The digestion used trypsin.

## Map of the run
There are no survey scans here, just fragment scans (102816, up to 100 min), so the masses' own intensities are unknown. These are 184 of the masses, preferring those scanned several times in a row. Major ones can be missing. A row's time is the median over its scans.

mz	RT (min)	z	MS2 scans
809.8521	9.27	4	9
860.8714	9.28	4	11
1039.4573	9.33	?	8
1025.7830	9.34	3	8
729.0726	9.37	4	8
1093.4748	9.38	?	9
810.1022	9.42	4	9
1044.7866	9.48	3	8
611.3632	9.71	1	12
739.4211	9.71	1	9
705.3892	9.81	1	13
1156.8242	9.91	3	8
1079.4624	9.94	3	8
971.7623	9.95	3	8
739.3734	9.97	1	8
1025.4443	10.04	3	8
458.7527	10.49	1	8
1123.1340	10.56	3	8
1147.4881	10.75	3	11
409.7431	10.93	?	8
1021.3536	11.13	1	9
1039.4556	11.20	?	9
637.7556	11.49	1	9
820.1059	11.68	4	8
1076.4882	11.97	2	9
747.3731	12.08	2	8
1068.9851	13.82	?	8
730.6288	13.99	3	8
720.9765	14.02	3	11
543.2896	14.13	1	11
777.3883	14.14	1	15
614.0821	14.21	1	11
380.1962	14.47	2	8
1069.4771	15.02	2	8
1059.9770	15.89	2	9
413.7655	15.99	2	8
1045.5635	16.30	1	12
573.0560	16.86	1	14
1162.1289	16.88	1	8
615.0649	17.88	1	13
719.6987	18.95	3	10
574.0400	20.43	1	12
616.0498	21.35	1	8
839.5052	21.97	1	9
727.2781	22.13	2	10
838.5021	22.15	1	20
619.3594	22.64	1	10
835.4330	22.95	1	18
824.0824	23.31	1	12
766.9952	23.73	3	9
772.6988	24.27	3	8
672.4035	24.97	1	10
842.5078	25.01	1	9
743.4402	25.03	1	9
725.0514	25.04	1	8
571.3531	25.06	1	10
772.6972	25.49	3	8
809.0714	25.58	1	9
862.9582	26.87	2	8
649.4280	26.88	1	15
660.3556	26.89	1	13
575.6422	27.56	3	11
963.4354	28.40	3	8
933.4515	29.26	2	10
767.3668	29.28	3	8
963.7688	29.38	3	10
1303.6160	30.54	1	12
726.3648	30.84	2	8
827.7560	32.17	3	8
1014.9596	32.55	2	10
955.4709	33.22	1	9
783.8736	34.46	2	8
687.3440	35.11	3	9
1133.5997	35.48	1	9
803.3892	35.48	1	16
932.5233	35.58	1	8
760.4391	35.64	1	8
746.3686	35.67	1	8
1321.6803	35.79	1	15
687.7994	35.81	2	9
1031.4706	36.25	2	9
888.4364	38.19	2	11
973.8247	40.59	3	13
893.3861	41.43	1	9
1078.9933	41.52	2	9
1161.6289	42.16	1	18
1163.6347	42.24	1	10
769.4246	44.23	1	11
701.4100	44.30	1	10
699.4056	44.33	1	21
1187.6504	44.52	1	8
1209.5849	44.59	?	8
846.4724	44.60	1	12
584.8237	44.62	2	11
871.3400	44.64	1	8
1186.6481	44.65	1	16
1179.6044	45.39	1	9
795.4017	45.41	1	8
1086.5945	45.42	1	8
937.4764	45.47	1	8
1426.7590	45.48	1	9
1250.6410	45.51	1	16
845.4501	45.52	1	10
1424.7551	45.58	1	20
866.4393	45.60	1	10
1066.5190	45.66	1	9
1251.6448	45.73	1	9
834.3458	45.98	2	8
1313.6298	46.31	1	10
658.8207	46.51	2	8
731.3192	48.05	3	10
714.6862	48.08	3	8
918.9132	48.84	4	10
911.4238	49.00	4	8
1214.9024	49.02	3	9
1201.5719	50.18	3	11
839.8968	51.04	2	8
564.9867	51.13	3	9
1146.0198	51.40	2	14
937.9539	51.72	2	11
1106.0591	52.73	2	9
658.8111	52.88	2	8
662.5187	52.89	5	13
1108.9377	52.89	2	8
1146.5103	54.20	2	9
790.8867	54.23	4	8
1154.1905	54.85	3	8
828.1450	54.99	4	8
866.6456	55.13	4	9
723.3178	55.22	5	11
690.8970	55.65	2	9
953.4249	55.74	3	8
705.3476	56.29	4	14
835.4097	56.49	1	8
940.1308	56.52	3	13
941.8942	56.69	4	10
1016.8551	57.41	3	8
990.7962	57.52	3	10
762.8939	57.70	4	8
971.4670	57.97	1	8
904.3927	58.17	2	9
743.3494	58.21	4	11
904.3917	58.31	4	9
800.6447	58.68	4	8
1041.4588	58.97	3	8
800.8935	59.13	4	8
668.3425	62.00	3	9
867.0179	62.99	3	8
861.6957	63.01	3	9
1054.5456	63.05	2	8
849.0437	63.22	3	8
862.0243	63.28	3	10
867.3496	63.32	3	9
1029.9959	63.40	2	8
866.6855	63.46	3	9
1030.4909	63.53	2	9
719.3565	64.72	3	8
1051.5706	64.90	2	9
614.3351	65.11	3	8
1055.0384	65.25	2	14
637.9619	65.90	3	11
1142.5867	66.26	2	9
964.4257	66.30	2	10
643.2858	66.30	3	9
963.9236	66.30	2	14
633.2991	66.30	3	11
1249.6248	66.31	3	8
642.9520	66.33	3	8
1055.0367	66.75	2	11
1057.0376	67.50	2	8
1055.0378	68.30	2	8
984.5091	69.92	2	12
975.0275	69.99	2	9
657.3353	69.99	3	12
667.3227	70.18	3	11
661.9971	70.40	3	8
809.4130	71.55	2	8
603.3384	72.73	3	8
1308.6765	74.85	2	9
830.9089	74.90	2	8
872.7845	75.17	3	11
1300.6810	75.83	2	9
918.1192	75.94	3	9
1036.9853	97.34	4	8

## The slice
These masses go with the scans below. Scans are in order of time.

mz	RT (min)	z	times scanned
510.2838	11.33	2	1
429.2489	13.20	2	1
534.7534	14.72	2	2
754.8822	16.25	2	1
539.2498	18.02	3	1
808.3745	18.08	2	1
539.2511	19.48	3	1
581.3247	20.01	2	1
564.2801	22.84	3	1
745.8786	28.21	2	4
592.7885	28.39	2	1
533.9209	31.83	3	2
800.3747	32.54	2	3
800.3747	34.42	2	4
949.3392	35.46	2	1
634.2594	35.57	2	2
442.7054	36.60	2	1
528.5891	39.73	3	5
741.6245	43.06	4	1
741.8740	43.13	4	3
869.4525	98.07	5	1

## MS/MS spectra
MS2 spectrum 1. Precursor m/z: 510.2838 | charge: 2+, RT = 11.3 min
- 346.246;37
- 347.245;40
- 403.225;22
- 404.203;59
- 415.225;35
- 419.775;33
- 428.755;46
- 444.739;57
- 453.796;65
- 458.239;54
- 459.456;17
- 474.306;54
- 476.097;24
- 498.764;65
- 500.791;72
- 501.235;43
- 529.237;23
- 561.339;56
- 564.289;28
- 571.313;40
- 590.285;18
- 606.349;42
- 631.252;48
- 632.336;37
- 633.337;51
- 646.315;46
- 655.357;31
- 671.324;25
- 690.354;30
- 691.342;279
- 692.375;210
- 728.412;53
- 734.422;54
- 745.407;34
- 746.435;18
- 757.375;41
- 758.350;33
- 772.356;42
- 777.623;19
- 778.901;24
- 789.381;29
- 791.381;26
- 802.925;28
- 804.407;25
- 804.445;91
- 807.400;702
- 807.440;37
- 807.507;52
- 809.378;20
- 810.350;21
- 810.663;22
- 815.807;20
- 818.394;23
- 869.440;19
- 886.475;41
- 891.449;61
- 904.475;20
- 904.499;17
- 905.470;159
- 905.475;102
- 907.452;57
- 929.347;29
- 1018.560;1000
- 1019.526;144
Candidate: LVDMSQAKK
Reliability: confident
Interpreted peaks: 346.246 [y3], 404.203 [y7²⁺], 444.739 [y8-H2O²⁺], 474.306 [y4], 561.339 [y5], 692.375 [y6], 789.381 [y7-H2O], 807.400 [y7]

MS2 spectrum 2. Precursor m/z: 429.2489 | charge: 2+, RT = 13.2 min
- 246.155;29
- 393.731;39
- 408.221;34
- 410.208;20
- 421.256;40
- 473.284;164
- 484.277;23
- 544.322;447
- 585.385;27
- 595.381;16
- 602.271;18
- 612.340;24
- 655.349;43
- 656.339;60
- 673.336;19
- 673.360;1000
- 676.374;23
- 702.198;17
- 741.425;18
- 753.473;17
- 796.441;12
Candidate: ALEAVQAR
Reliability: confident
Interpreted peaks: 246.155 [y2], 393.731 [y7²⁺], 473.284 [y4], 484.277 [b5], 544.322 [y5], 612.340 [b6], 655.349 [y6-H2O], 656.339 [y6-NH3], 673.360 [y6]

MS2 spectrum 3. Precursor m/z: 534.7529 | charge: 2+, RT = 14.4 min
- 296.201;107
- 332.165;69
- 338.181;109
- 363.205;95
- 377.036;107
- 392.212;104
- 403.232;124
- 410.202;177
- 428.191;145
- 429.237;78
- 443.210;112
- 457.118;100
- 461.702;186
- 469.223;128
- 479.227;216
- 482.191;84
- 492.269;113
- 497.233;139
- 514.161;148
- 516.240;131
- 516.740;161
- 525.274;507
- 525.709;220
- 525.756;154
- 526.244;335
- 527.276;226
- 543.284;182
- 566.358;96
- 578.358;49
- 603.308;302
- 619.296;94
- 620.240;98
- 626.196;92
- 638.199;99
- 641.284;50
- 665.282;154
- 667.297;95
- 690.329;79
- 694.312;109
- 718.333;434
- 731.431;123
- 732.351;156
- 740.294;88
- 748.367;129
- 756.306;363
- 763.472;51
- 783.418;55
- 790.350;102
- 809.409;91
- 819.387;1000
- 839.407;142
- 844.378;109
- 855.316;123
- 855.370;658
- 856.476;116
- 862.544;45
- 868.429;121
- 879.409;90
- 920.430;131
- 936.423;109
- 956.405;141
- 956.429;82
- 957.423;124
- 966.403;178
Candidate: FTTDAEVER selected as M+1
Reliability: confident
Interpreted peaks: 332.165 [b3-H2O], 403.232 [y3], 410.202 [y7²⁺], 603.308 [y5], 665.282 [b6], 718.333 [y6], 819.387 [y7], 920.430 [y8]

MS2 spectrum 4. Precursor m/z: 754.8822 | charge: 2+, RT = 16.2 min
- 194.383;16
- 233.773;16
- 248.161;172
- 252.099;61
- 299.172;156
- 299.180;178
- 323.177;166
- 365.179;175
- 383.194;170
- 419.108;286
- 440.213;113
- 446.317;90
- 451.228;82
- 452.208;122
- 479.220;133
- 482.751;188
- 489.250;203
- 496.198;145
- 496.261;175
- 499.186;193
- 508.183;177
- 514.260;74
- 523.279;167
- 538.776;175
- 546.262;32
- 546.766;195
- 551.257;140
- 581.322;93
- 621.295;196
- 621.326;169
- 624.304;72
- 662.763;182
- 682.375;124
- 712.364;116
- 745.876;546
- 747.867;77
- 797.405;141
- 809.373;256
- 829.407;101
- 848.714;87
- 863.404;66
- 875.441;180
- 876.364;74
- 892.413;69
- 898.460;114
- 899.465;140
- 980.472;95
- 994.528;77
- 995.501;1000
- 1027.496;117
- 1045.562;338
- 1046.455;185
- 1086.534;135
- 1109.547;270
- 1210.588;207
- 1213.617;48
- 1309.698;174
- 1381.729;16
Candidate: QAVTNPTN[Deamidated]TVYATK
Reliability: confident
Interpreted peaks: 248.161 [y2], 299.172 [b3], 383.194 [b4-NH3], 489.250 [y9-H2O²⁺], 496.261 [b5-H2O], 514.260 [b5], 546.262 [y10-H2O²⁺], 546.766 [y10-NH3²⁺], 581.322 [y5], 682.375 [y6], 712.364 [b7], 745.876 [parent-H2O²⁺], 797.405 [y7], 809.373 [b8-H2O], 898.460 [y8], 995.501 [y9], 1027.496 [b10], 1109.547 [y10], 1210.588 [y11]

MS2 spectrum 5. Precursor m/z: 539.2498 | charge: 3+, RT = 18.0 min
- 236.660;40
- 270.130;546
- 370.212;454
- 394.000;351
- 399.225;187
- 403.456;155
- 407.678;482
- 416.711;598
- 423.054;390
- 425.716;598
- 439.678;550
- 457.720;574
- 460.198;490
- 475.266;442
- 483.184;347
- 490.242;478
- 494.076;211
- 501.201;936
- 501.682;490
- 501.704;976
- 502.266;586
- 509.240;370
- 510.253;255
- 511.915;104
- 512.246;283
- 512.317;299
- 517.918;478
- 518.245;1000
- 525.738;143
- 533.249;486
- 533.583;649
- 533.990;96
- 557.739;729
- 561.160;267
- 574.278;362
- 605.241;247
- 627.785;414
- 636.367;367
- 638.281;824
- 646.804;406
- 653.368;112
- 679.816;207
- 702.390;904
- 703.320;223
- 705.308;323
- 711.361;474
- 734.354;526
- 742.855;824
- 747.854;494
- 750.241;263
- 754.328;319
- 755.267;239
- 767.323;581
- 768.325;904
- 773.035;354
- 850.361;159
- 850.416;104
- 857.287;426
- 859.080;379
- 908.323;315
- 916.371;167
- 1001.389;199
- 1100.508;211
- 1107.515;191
Candidate: MKELLSM[Oxidation]EEM[Oxidation]NTK
Reliability: confident
Interpreted peaks: 501.201 [y8²⁺], 501.704 [y8²⁺+i], 502.266 [b4], 509.240 [y4], 517.918 [parent-CH4SO³⁺], 533.249 [parent-H2O³⁺], 533.583 [parent-NH3³⁺], 557.739 [y9²⁺], 627.785 [b10²⁺], 638.281 [y5], 702.390 [b6], 742.855 [y12²⁺], 767.323 [y6], 850.361 [y7-CH4SO], 1001.389 [y8], 1107.515 [b9]

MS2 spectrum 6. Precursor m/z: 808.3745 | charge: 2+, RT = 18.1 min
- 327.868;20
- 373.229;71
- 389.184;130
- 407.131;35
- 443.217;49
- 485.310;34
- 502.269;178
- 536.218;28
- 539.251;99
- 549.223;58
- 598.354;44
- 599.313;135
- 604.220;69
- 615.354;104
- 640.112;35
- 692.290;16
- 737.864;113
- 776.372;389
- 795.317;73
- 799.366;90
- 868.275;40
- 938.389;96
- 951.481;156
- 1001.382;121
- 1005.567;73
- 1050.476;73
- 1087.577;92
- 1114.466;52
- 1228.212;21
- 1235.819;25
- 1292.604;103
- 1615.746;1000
Candidate: MKELLSM[Oxidation]EEM[Oxidation]NTK
Reliability: fairly confident
Interpreted peaks: 389.184 [b3], 502.269 [b4], 549.223 [y9-NH3²⁺], 615.354 [b5], 776.372 [parent-CH4SO²⁺], 799.366 [parent-H2O²⁺], 1001.382 [y8], 1050.476 [y9-CH4SO], 1114.466 [y9], 1292.604 [y11-CH4SO]

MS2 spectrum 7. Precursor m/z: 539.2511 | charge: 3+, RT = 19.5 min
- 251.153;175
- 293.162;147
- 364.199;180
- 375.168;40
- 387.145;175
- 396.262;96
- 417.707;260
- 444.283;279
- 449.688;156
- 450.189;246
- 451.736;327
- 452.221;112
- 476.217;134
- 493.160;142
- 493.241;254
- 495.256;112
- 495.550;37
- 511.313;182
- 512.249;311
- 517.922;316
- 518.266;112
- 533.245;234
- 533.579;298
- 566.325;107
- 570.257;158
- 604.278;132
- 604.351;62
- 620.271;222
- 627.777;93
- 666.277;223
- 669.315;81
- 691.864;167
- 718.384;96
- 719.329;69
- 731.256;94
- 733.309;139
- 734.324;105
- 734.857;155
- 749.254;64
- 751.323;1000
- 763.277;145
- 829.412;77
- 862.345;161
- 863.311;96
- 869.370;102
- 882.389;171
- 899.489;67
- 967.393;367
Candidate: M[Oxidation]KELLSM[Oxidation]EEMNTK
Reliability: confident
Interpreted peaks: 449.688 [y7²⁺], 476.217 [y4-NH3], 493.160 [internal SM[Oxidation]EE], 493.241 [y4], 517.922 [parent-CH4SO³⁺], 518.266 [b4], 533.245 [parent-H2O³⁺], 533.579 [parent-NH3³⁺], 604.278 [y5-H2O], 627.777 [b10²⁺], 718.384 [b6], 734.857 [y12²⁺], 967.393 [y8-H2O]

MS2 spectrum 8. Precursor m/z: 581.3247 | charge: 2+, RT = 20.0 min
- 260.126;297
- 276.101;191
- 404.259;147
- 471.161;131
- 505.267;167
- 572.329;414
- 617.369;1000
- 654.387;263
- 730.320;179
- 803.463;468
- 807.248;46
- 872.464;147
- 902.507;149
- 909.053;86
Candidate: TGTVWNVTKR
Reliability: fairly confident
Interpreted peaks: 260.126 [b3], 404.259 [y3], 617.369 [y5], 803.463 [y6], 902.507 [y7]

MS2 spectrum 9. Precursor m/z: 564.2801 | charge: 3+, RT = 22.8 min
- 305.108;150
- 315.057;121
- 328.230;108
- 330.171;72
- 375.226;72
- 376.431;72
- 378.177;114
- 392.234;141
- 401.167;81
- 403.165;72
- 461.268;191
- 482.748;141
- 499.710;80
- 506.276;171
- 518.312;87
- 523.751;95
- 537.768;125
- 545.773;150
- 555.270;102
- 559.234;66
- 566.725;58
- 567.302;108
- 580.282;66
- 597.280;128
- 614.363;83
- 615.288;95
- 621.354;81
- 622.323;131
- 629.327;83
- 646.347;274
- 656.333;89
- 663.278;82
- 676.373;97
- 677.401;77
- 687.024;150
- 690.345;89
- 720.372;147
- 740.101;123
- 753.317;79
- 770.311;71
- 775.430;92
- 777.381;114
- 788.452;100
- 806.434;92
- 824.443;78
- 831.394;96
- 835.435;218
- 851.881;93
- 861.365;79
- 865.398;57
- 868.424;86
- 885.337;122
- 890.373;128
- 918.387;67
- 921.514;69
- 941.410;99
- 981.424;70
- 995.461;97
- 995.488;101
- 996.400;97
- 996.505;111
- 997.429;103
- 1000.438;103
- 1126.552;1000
Candidate: HDFSAPDFKEVKDR
Reliability: fairly confident
Interpreted peaks: 461.268 [y7²⁺], 567.302 [y9²⁺], 629.327 [y5-NH3], 646.347 [y5], 770.311 [b7], 777.381 [y13²⁺], 921.514 [y7]

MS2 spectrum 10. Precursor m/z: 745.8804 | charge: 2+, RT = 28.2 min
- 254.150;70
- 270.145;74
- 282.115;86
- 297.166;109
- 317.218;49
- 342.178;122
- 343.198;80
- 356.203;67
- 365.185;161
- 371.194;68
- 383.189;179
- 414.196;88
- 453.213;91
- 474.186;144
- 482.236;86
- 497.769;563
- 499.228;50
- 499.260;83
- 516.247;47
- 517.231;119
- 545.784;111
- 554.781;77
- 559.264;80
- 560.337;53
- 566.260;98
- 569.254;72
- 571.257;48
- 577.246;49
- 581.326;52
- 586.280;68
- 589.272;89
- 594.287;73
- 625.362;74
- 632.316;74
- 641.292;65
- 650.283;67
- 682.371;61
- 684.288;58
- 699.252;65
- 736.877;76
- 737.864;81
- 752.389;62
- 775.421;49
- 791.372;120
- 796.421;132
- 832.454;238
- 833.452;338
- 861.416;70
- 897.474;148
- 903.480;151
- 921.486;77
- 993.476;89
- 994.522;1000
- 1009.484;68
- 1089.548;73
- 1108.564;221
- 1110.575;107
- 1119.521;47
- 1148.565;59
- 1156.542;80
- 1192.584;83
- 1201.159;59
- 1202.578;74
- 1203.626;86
Relative to scan 4, the neutral mass is about 18.00 Da lighter. The peaks in common include scan 4's y5 and y6. Moved by the same mass: scan 4's b10 to 1009.484.
Candidate: [Gln->pyro-Glu]-QAVTNPTNTVYATK
Reliability: confident
Interpreted peaks: 254.150 [a3], 365.185 [b4-H2O], 383.189 [b4], 414.196 [internal TNPT], 497.769 [y9²⁺], 545.784 [y10-H2O²⁺], 554.781 [y10²⁺], 581.326 [y5], 594.287 [b6], 682.371 [y6], 736.877 [parent-H2O²⁺], 791.372 [b8-H2O], 796.421 [y7], 897.474 [y8], 994.522 [y9], 1009.484 [b10], 1108.564 [y10], 1192.584 [y11-NH3]
Likely interfering peptide: TDALDAAGNTTAAIGK [z=2] - 317.218 [y3], 560.337 [y6], 832.454 [y9], 1089.548 [y12]

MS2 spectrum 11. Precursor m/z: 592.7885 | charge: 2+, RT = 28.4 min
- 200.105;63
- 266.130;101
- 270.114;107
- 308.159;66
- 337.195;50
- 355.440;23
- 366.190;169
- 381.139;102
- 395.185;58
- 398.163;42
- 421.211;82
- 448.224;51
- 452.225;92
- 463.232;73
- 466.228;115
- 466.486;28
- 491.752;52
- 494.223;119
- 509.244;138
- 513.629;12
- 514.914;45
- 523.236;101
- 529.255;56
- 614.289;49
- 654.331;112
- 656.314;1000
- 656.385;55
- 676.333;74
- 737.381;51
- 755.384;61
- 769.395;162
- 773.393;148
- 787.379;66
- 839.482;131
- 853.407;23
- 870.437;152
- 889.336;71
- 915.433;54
Candidate: EGQTLFGAQHP
Reliability: confident
Interpreted peaks: 398.163 [b4-H2O], 452.225 [y4], 509.244 [y5], 529.255 [b5], 656.314 [y6], 676.333 [b6], 769.395 [y7], 853.407 [y8-NH3], 870.437 [y8], 915.433 [b9-NH3]

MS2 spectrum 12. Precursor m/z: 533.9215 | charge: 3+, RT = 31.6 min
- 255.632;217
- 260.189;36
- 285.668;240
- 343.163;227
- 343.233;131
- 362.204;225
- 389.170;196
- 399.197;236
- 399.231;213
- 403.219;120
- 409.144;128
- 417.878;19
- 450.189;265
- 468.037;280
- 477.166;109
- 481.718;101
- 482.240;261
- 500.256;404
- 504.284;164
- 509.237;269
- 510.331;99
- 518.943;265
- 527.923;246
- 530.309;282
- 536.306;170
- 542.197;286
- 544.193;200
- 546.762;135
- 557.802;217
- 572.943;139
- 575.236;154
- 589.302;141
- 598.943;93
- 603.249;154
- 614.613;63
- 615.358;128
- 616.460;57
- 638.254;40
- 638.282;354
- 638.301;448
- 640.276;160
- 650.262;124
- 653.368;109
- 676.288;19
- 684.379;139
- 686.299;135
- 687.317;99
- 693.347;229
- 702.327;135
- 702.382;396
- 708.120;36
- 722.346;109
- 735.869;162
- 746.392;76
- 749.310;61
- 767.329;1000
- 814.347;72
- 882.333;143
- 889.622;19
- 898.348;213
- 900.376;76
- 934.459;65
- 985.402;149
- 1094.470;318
Compared with scan 5, the neutral mass is about 15.98 Da lighter. Recurring here: that scan's b6, y4, y5 and y6. Moved by the same mass: that scan's y8 to 985.402.
Candidate: MKELLSMEEM[Oxidation]NTK
Reliability: confident
Interpreted peaks: 362.204 [y3], 477.166 [internal SMEE], 509.237 [y4], 527.923 [parent-H2O³⁺], 615.358 [b5], 638.282 [y5], 684.379 [b6-H2O], 702.382 [b6], 749.310 [y6-H2O], 767.329 [y6], 898.348 [y7], 985.402 [y8]

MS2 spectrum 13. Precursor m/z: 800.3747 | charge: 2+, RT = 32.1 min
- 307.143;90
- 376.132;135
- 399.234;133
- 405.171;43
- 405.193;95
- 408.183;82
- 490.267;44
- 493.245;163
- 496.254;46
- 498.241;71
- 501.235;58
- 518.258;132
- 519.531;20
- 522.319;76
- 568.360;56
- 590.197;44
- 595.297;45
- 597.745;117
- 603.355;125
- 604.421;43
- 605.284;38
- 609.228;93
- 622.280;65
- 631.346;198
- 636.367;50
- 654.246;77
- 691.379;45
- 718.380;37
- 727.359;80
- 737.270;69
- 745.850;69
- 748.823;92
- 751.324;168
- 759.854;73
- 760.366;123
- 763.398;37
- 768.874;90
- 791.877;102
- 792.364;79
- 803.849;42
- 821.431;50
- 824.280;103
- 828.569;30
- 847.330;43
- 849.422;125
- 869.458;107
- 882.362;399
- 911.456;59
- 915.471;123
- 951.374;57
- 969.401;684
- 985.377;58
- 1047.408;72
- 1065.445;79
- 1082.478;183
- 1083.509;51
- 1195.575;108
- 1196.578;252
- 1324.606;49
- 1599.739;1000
Relative to scan 5, the neutral mass is about 15.99 Da lighter. Moved by the same mass: that scan's y4 to 493.245, y5 to 622.280, y6 to 751.324.
Candidate: M[Oxidation]KELLSMEEMNTK
Reliability: confident
Interpreted peaks: 490.267 [a4], 493.245 [y4], 501.235 [b4-NH3], 518.258 [b4], 603.355 [a5], 622.280 [y5], 631.346 [b5], 718.380 [b6], 751.324 [y6], 791.877 [parent-NH3²⁺], 849.422 [b7], 882.362 [y7], 951.374 [y8-H2O], 969.401 [y8], 1065.445 [y9-NH3], 1082.478 [y9], 1195.575 [y10], 1324.606 [y11], 1599.739 [parent]

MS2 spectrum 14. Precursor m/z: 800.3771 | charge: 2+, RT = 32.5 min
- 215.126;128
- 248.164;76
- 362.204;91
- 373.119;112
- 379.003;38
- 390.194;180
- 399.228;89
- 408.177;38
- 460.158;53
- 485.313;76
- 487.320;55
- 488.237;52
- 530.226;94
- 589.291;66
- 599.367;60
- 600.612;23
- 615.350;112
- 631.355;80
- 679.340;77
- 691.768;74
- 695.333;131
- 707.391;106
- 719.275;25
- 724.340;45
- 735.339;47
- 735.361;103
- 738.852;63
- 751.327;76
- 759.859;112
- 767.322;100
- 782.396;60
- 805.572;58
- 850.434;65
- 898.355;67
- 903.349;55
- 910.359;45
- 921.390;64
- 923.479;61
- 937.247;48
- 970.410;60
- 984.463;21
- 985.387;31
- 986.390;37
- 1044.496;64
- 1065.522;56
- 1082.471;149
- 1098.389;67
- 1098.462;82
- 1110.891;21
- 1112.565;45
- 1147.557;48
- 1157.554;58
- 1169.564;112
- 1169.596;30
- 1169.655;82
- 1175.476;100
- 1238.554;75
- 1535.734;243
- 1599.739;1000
Candidate: MKELLSMEEM[Oxidation]NTK
Reliability: tentative
Not ruled out: MKELLSM[Oxidation]EEMNTK (tentative)
Interpreted peaks, assuming the first: 248.164 [y2], 362.204 [y3], 615.350 [b5], 767.322 [y6], 898.355 [y7], 921.390 [y8-CH4SO], 985.387 [y8], 986.390 [y8+i], 1098.462 [y9], 1147.557 [y10-CH4SO], 1238.554 [b10], 1599.739 [parent]

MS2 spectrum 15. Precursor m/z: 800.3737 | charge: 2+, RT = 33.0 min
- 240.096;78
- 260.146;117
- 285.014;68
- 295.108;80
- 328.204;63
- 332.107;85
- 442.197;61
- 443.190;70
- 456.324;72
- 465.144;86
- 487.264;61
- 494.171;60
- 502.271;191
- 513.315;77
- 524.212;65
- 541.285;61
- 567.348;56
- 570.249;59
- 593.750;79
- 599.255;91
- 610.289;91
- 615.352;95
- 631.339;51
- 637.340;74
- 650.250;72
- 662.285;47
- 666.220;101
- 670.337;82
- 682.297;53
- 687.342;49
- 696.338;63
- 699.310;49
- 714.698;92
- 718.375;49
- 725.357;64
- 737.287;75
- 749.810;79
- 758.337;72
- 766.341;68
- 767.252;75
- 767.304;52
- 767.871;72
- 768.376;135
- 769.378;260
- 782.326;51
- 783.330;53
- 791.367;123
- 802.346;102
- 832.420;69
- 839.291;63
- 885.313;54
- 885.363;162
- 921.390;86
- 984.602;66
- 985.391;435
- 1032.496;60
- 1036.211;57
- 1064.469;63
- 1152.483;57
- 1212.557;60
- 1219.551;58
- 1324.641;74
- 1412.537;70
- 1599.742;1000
Candidate: MKELLSMEEM[Oxidation]NTK
Reliability: tentative
Not ruled out: MKELLSM[Oxidation]EEMNTK (tentative)
Interpreted peaks, assuming the first: 260.146 [b2], 502.271 [b4], 615.352 [b5], 662.285 [y11-NH3²⁺], 768.376 [parent-CH4SO²⁺], 791.367 [parent-H2O²⁺], 985.391 [y8], 1599.742 [parent]

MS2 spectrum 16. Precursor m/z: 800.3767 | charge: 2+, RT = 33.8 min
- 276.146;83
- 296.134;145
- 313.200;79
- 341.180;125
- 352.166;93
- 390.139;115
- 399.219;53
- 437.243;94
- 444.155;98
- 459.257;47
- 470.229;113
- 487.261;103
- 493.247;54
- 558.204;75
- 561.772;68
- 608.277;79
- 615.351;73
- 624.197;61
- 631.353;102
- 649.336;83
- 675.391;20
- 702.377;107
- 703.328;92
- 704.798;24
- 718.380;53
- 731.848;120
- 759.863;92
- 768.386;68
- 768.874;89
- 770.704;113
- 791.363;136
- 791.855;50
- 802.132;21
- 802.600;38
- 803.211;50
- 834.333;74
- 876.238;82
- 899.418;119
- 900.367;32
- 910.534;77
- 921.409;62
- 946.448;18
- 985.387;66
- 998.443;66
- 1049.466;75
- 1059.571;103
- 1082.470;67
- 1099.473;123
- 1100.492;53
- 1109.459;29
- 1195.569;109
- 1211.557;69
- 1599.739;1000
The same precursor as scan 13, but 2 min later. Shared peaks include scan 13's b5, b6, y4, y9 and y10.
Candidate: M[Oxidation]KELLSMEEMNTK
Reliability: leaning
Not ruled out: MKELLSM[Oxidation]EEMNTK (doubtful)
Interpreted peaks, assuming the first: 341.180 [b3-CH4SO], 493.247 [y4], 631.353 [b5], 718.380 [b6], 791.363 [parent-H2O²⁺], 791.855 [parent-NH3²⁺], 1082.470 [y9], 1195.569 [y10], 1599.739 [parent]

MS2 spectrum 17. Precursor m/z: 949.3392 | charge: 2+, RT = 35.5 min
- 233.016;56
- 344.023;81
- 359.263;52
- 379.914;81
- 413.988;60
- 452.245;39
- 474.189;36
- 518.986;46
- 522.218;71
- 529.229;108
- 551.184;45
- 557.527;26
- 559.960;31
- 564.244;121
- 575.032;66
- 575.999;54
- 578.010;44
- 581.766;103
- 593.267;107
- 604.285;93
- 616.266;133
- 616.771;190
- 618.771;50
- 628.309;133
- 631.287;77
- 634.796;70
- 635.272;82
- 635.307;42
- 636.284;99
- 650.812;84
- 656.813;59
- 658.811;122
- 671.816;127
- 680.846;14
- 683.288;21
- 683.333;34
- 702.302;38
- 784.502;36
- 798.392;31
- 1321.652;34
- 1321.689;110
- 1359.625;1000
Candidate: no confident match

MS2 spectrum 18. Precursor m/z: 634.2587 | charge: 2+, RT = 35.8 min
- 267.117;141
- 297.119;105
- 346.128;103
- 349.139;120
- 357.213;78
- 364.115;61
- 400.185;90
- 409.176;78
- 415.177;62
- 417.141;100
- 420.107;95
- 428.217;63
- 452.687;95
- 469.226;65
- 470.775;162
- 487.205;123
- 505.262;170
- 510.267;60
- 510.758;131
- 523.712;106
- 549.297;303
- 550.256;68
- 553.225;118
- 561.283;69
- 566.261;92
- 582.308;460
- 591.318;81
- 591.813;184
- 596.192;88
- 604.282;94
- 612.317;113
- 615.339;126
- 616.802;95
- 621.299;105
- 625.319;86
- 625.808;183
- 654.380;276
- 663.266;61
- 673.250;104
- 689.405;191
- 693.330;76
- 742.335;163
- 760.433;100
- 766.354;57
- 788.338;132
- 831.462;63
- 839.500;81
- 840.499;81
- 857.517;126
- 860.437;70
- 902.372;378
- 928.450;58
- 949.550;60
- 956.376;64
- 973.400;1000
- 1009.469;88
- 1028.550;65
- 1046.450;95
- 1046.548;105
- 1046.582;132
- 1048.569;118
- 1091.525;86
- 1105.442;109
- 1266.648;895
Candidate: YMAC[Carbamidomethyl]C[Carbamidomethyl]LMYR
Reliability: leaning
Interpreted peaks: 267.117 [a2], 469.226 [y3], 487.205 [y7²⁺], 582.308 [y4], 742.335 [y5], 902.372 [y6], 956.376 [y7-NH3], 973.400 [y7]

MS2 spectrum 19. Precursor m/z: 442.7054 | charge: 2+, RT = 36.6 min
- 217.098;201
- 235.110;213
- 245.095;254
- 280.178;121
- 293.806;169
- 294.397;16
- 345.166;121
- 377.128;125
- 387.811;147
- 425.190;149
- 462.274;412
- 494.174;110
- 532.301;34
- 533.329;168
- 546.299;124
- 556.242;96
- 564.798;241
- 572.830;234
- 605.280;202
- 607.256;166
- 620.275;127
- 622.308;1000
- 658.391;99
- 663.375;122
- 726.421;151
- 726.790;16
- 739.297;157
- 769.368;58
Candidate: DFC[Carbamidomethyl]ALMK
Reliability: confident
Interpreted peaks: 235.110 [a2], 245.095 [b2-H2O], 462.274 [y4], 494.174 [b4], 605.280 [y5-NH3], 607.256 [b5], 622.308 [y5], 769.368 [y6]

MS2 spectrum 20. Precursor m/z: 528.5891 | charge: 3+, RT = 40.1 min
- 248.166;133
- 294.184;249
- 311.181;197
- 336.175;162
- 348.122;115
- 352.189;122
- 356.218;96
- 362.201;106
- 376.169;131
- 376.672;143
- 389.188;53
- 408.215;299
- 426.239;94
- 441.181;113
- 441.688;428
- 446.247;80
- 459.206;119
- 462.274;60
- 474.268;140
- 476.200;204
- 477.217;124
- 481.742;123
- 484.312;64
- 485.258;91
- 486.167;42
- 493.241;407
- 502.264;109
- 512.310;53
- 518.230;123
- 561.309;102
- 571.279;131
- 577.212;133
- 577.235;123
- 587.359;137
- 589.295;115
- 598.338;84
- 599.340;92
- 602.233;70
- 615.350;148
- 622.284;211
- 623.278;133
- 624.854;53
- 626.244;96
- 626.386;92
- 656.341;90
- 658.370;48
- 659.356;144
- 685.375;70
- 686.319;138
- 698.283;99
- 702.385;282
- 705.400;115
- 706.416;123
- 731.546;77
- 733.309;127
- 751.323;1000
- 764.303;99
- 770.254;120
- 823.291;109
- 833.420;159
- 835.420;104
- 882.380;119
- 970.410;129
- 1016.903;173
Relative to scan 13, the neutral mass is about 15.99 Da lighter. Shared peaks include that scan's y4, y5, y6 and y7. Shifted by that mass: scan 13's b4 to 502.264, b5 to 615.350, b6 to 702.385, b7 to 833.420.
Candidate: MKELLSMEEMNTK
Reliability: confident
Interpreted peaks: 348.122 [internal SME], 356.218 [internal ELL], 362.201 [y3], 376.169 [y6²⁺], 389.188 [b3], 408.215 [b7-H2O²⁺], 441.688 [y7²⁺], 476.200 [y8-H2O²⁺], 481.742 [b8²⁺], 484.312 [internal KELL], 493.241 [y4], 502.264 [b4], 587.359 [a5], 615.350 [b5], 622.284 [y5], 702.385 [b6], 733.309 [y6-H2O], 751.323 [y6], 833.420 [b7], 882.380 [y7]

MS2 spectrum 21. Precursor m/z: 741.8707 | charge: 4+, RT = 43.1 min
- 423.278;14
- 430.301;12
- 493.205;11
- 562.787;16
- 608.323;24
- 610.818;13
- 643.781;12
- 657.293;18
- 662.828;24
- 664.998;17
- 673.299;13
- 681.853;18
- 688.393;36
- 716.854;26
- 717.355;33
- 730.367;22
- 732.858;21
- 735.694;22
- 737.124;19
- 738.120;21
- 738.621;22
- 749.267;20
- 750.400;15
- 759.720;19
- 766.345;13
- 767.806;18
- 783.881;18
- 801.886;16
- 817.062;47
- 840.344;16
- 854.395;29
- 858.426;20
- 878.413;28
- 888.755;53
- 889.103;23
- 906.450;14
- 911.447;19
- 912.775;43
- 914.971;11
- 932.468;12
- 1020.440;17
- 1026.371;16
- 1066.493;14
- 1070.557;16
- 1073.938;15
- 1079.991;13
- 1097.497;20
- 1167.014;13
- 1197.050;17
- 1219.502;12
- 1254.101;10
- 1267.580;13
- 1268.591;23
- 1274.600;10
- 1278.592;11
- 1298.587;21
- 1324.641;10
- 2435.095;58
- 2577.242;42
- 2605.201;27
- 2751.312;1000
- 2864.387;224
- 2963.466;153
Candidate: VLSSQN[Deamidated]GREYLLEEEQRGGEEEIVAK selected as M+1
Reliability: leaning
Interpreted peaks: 430.301 [y4], 608.323 [y11²⁺], 688.393 [y6], 716.854 [y25⁴⁺], 737.124 [parent-H2O⁴⁺], 759.720 [y19³⁺], 801.886 [y14²⁺], 817.062 [y21³⁺], 858.426 [y15²⁺], 888.755 [y23³⁺], 906.450 [y16-NH3²⁺], 914.971 [y16²⁺], 1070.557 [y10-NH3], 1267.580 [b22²⁺], 2577.242 [y22], 2751.312 [y24], 2864.387 [y25], 2963.466 [parent]

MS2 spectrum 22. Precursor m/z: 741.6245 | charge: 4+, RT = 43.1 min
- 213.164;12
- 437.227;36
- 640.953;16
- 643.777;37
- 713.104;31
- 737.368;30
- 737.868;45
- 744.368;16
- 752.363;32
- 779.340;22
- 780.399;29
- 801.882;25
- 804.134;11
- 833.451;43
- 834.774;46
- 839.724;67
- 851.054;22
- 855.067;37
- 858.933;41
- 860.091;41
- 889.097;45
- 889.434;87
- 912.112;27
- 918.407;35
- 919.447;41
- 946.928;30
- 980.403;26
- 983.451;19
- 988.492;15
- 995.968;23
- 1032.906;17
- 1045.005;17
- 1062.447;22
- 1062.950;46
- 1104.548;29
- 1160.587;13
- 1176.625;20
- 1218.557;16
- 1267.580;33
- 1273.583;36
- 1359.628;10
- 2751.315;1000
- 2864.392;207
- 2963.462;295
Candidate: VLSSQN[Deamidated]GREYLLEEEQRGGEEEIVAK
Reliability: doubtful
Not ruled out: VLSSQNGREYLLEEEQRGGEEEIVAK selected as M+1 (doubtful)
Interpreted peaks, assuming the first: 213.164 [b2], 737.368 [y13²⁺], 737.868 [y13²⁺+i], 801.882 [y14²⁺], 988.492 [parent³⁺], 1267.580 [b22²⁺], 2751.315 [y24], 2864.392 [y25], 2963.462 [parent]

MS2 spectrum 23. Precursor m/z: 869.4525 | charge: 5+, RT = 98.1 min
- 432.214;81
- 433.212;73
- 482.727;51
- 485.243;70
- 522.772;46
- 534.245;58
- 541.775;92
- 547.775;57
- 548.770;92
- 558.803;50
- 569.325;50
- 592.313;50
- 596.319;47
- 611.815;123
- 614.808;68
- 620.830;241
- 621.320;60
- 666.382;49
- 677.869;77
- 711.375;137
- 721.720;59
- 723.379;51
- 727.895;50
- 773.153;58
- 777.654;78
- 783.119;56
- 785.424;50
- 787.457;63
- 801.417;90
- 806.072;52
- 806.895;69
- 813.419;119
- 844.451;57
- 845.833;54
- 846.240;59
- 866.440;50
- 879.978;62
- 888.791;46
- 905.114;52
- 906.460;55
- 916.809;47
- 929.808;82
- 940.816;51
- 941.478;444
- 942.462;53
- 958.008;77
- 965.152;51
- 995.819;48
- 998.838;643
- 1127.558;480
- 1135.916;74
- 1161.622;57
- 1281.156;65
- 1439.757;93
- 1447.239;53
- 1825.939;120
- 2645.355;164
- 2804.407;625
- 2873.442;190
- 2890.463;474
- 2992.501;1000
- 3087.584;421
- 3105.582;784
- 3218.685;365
Candidate: no peptide assigned

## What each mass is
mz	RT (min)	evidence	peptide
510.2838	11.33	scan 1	LVDMSQAKK
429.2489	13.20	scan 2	ALEAVQAR
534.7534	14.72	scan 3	FTTDAEVER selected as M+1
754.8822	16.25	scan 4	QAVTNPTN[Deamidated]TVYATK
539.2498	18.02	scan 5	MKELLSM[Oxidation]EEM[Oxidation]NTK
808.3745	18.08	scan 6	MKELLSM[Oxidation]EEM[Oxidation]NTK
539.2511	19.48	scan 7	M[Oxidation]KELLSM[Oxidation]EEMNTK
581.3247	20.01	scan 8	TGTVWNVTKR
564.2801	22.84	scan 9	HDFSAPDFKEVKDR
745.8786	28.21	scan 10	[Gln->pyro-Glu]-QAVTNPTNTVYATK
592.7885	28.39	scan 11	EGQTLFGAQHP
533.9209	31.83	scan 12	MKELLSMEEM[Oxidation]NTK
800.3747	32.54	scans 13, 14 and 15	M[Oxidation]KELLSMEEMNTK
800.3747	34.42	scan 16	M[Oxidation]KELLSMEEMNTK (site uncertain)
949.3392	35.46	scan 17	no label
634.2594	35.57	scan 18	YMAC[Carbamidomethyl]C[Carbamidomethyl]LMYR (uncertain)
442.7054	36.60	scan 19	DFC[Carbamidomethyl]ALMK
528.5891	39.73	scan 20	MKELLSMEEMNTK
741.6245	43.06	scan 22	VLSSQN[Deamidated]GREYLLEEEQRGGEEEIVAK (only a guess)
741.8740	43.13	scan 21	VLSSQN[Deamidated]GREYLLEEEQRGGEEEIVAK selected as M+1 (uncertain)
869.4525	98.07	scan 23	no label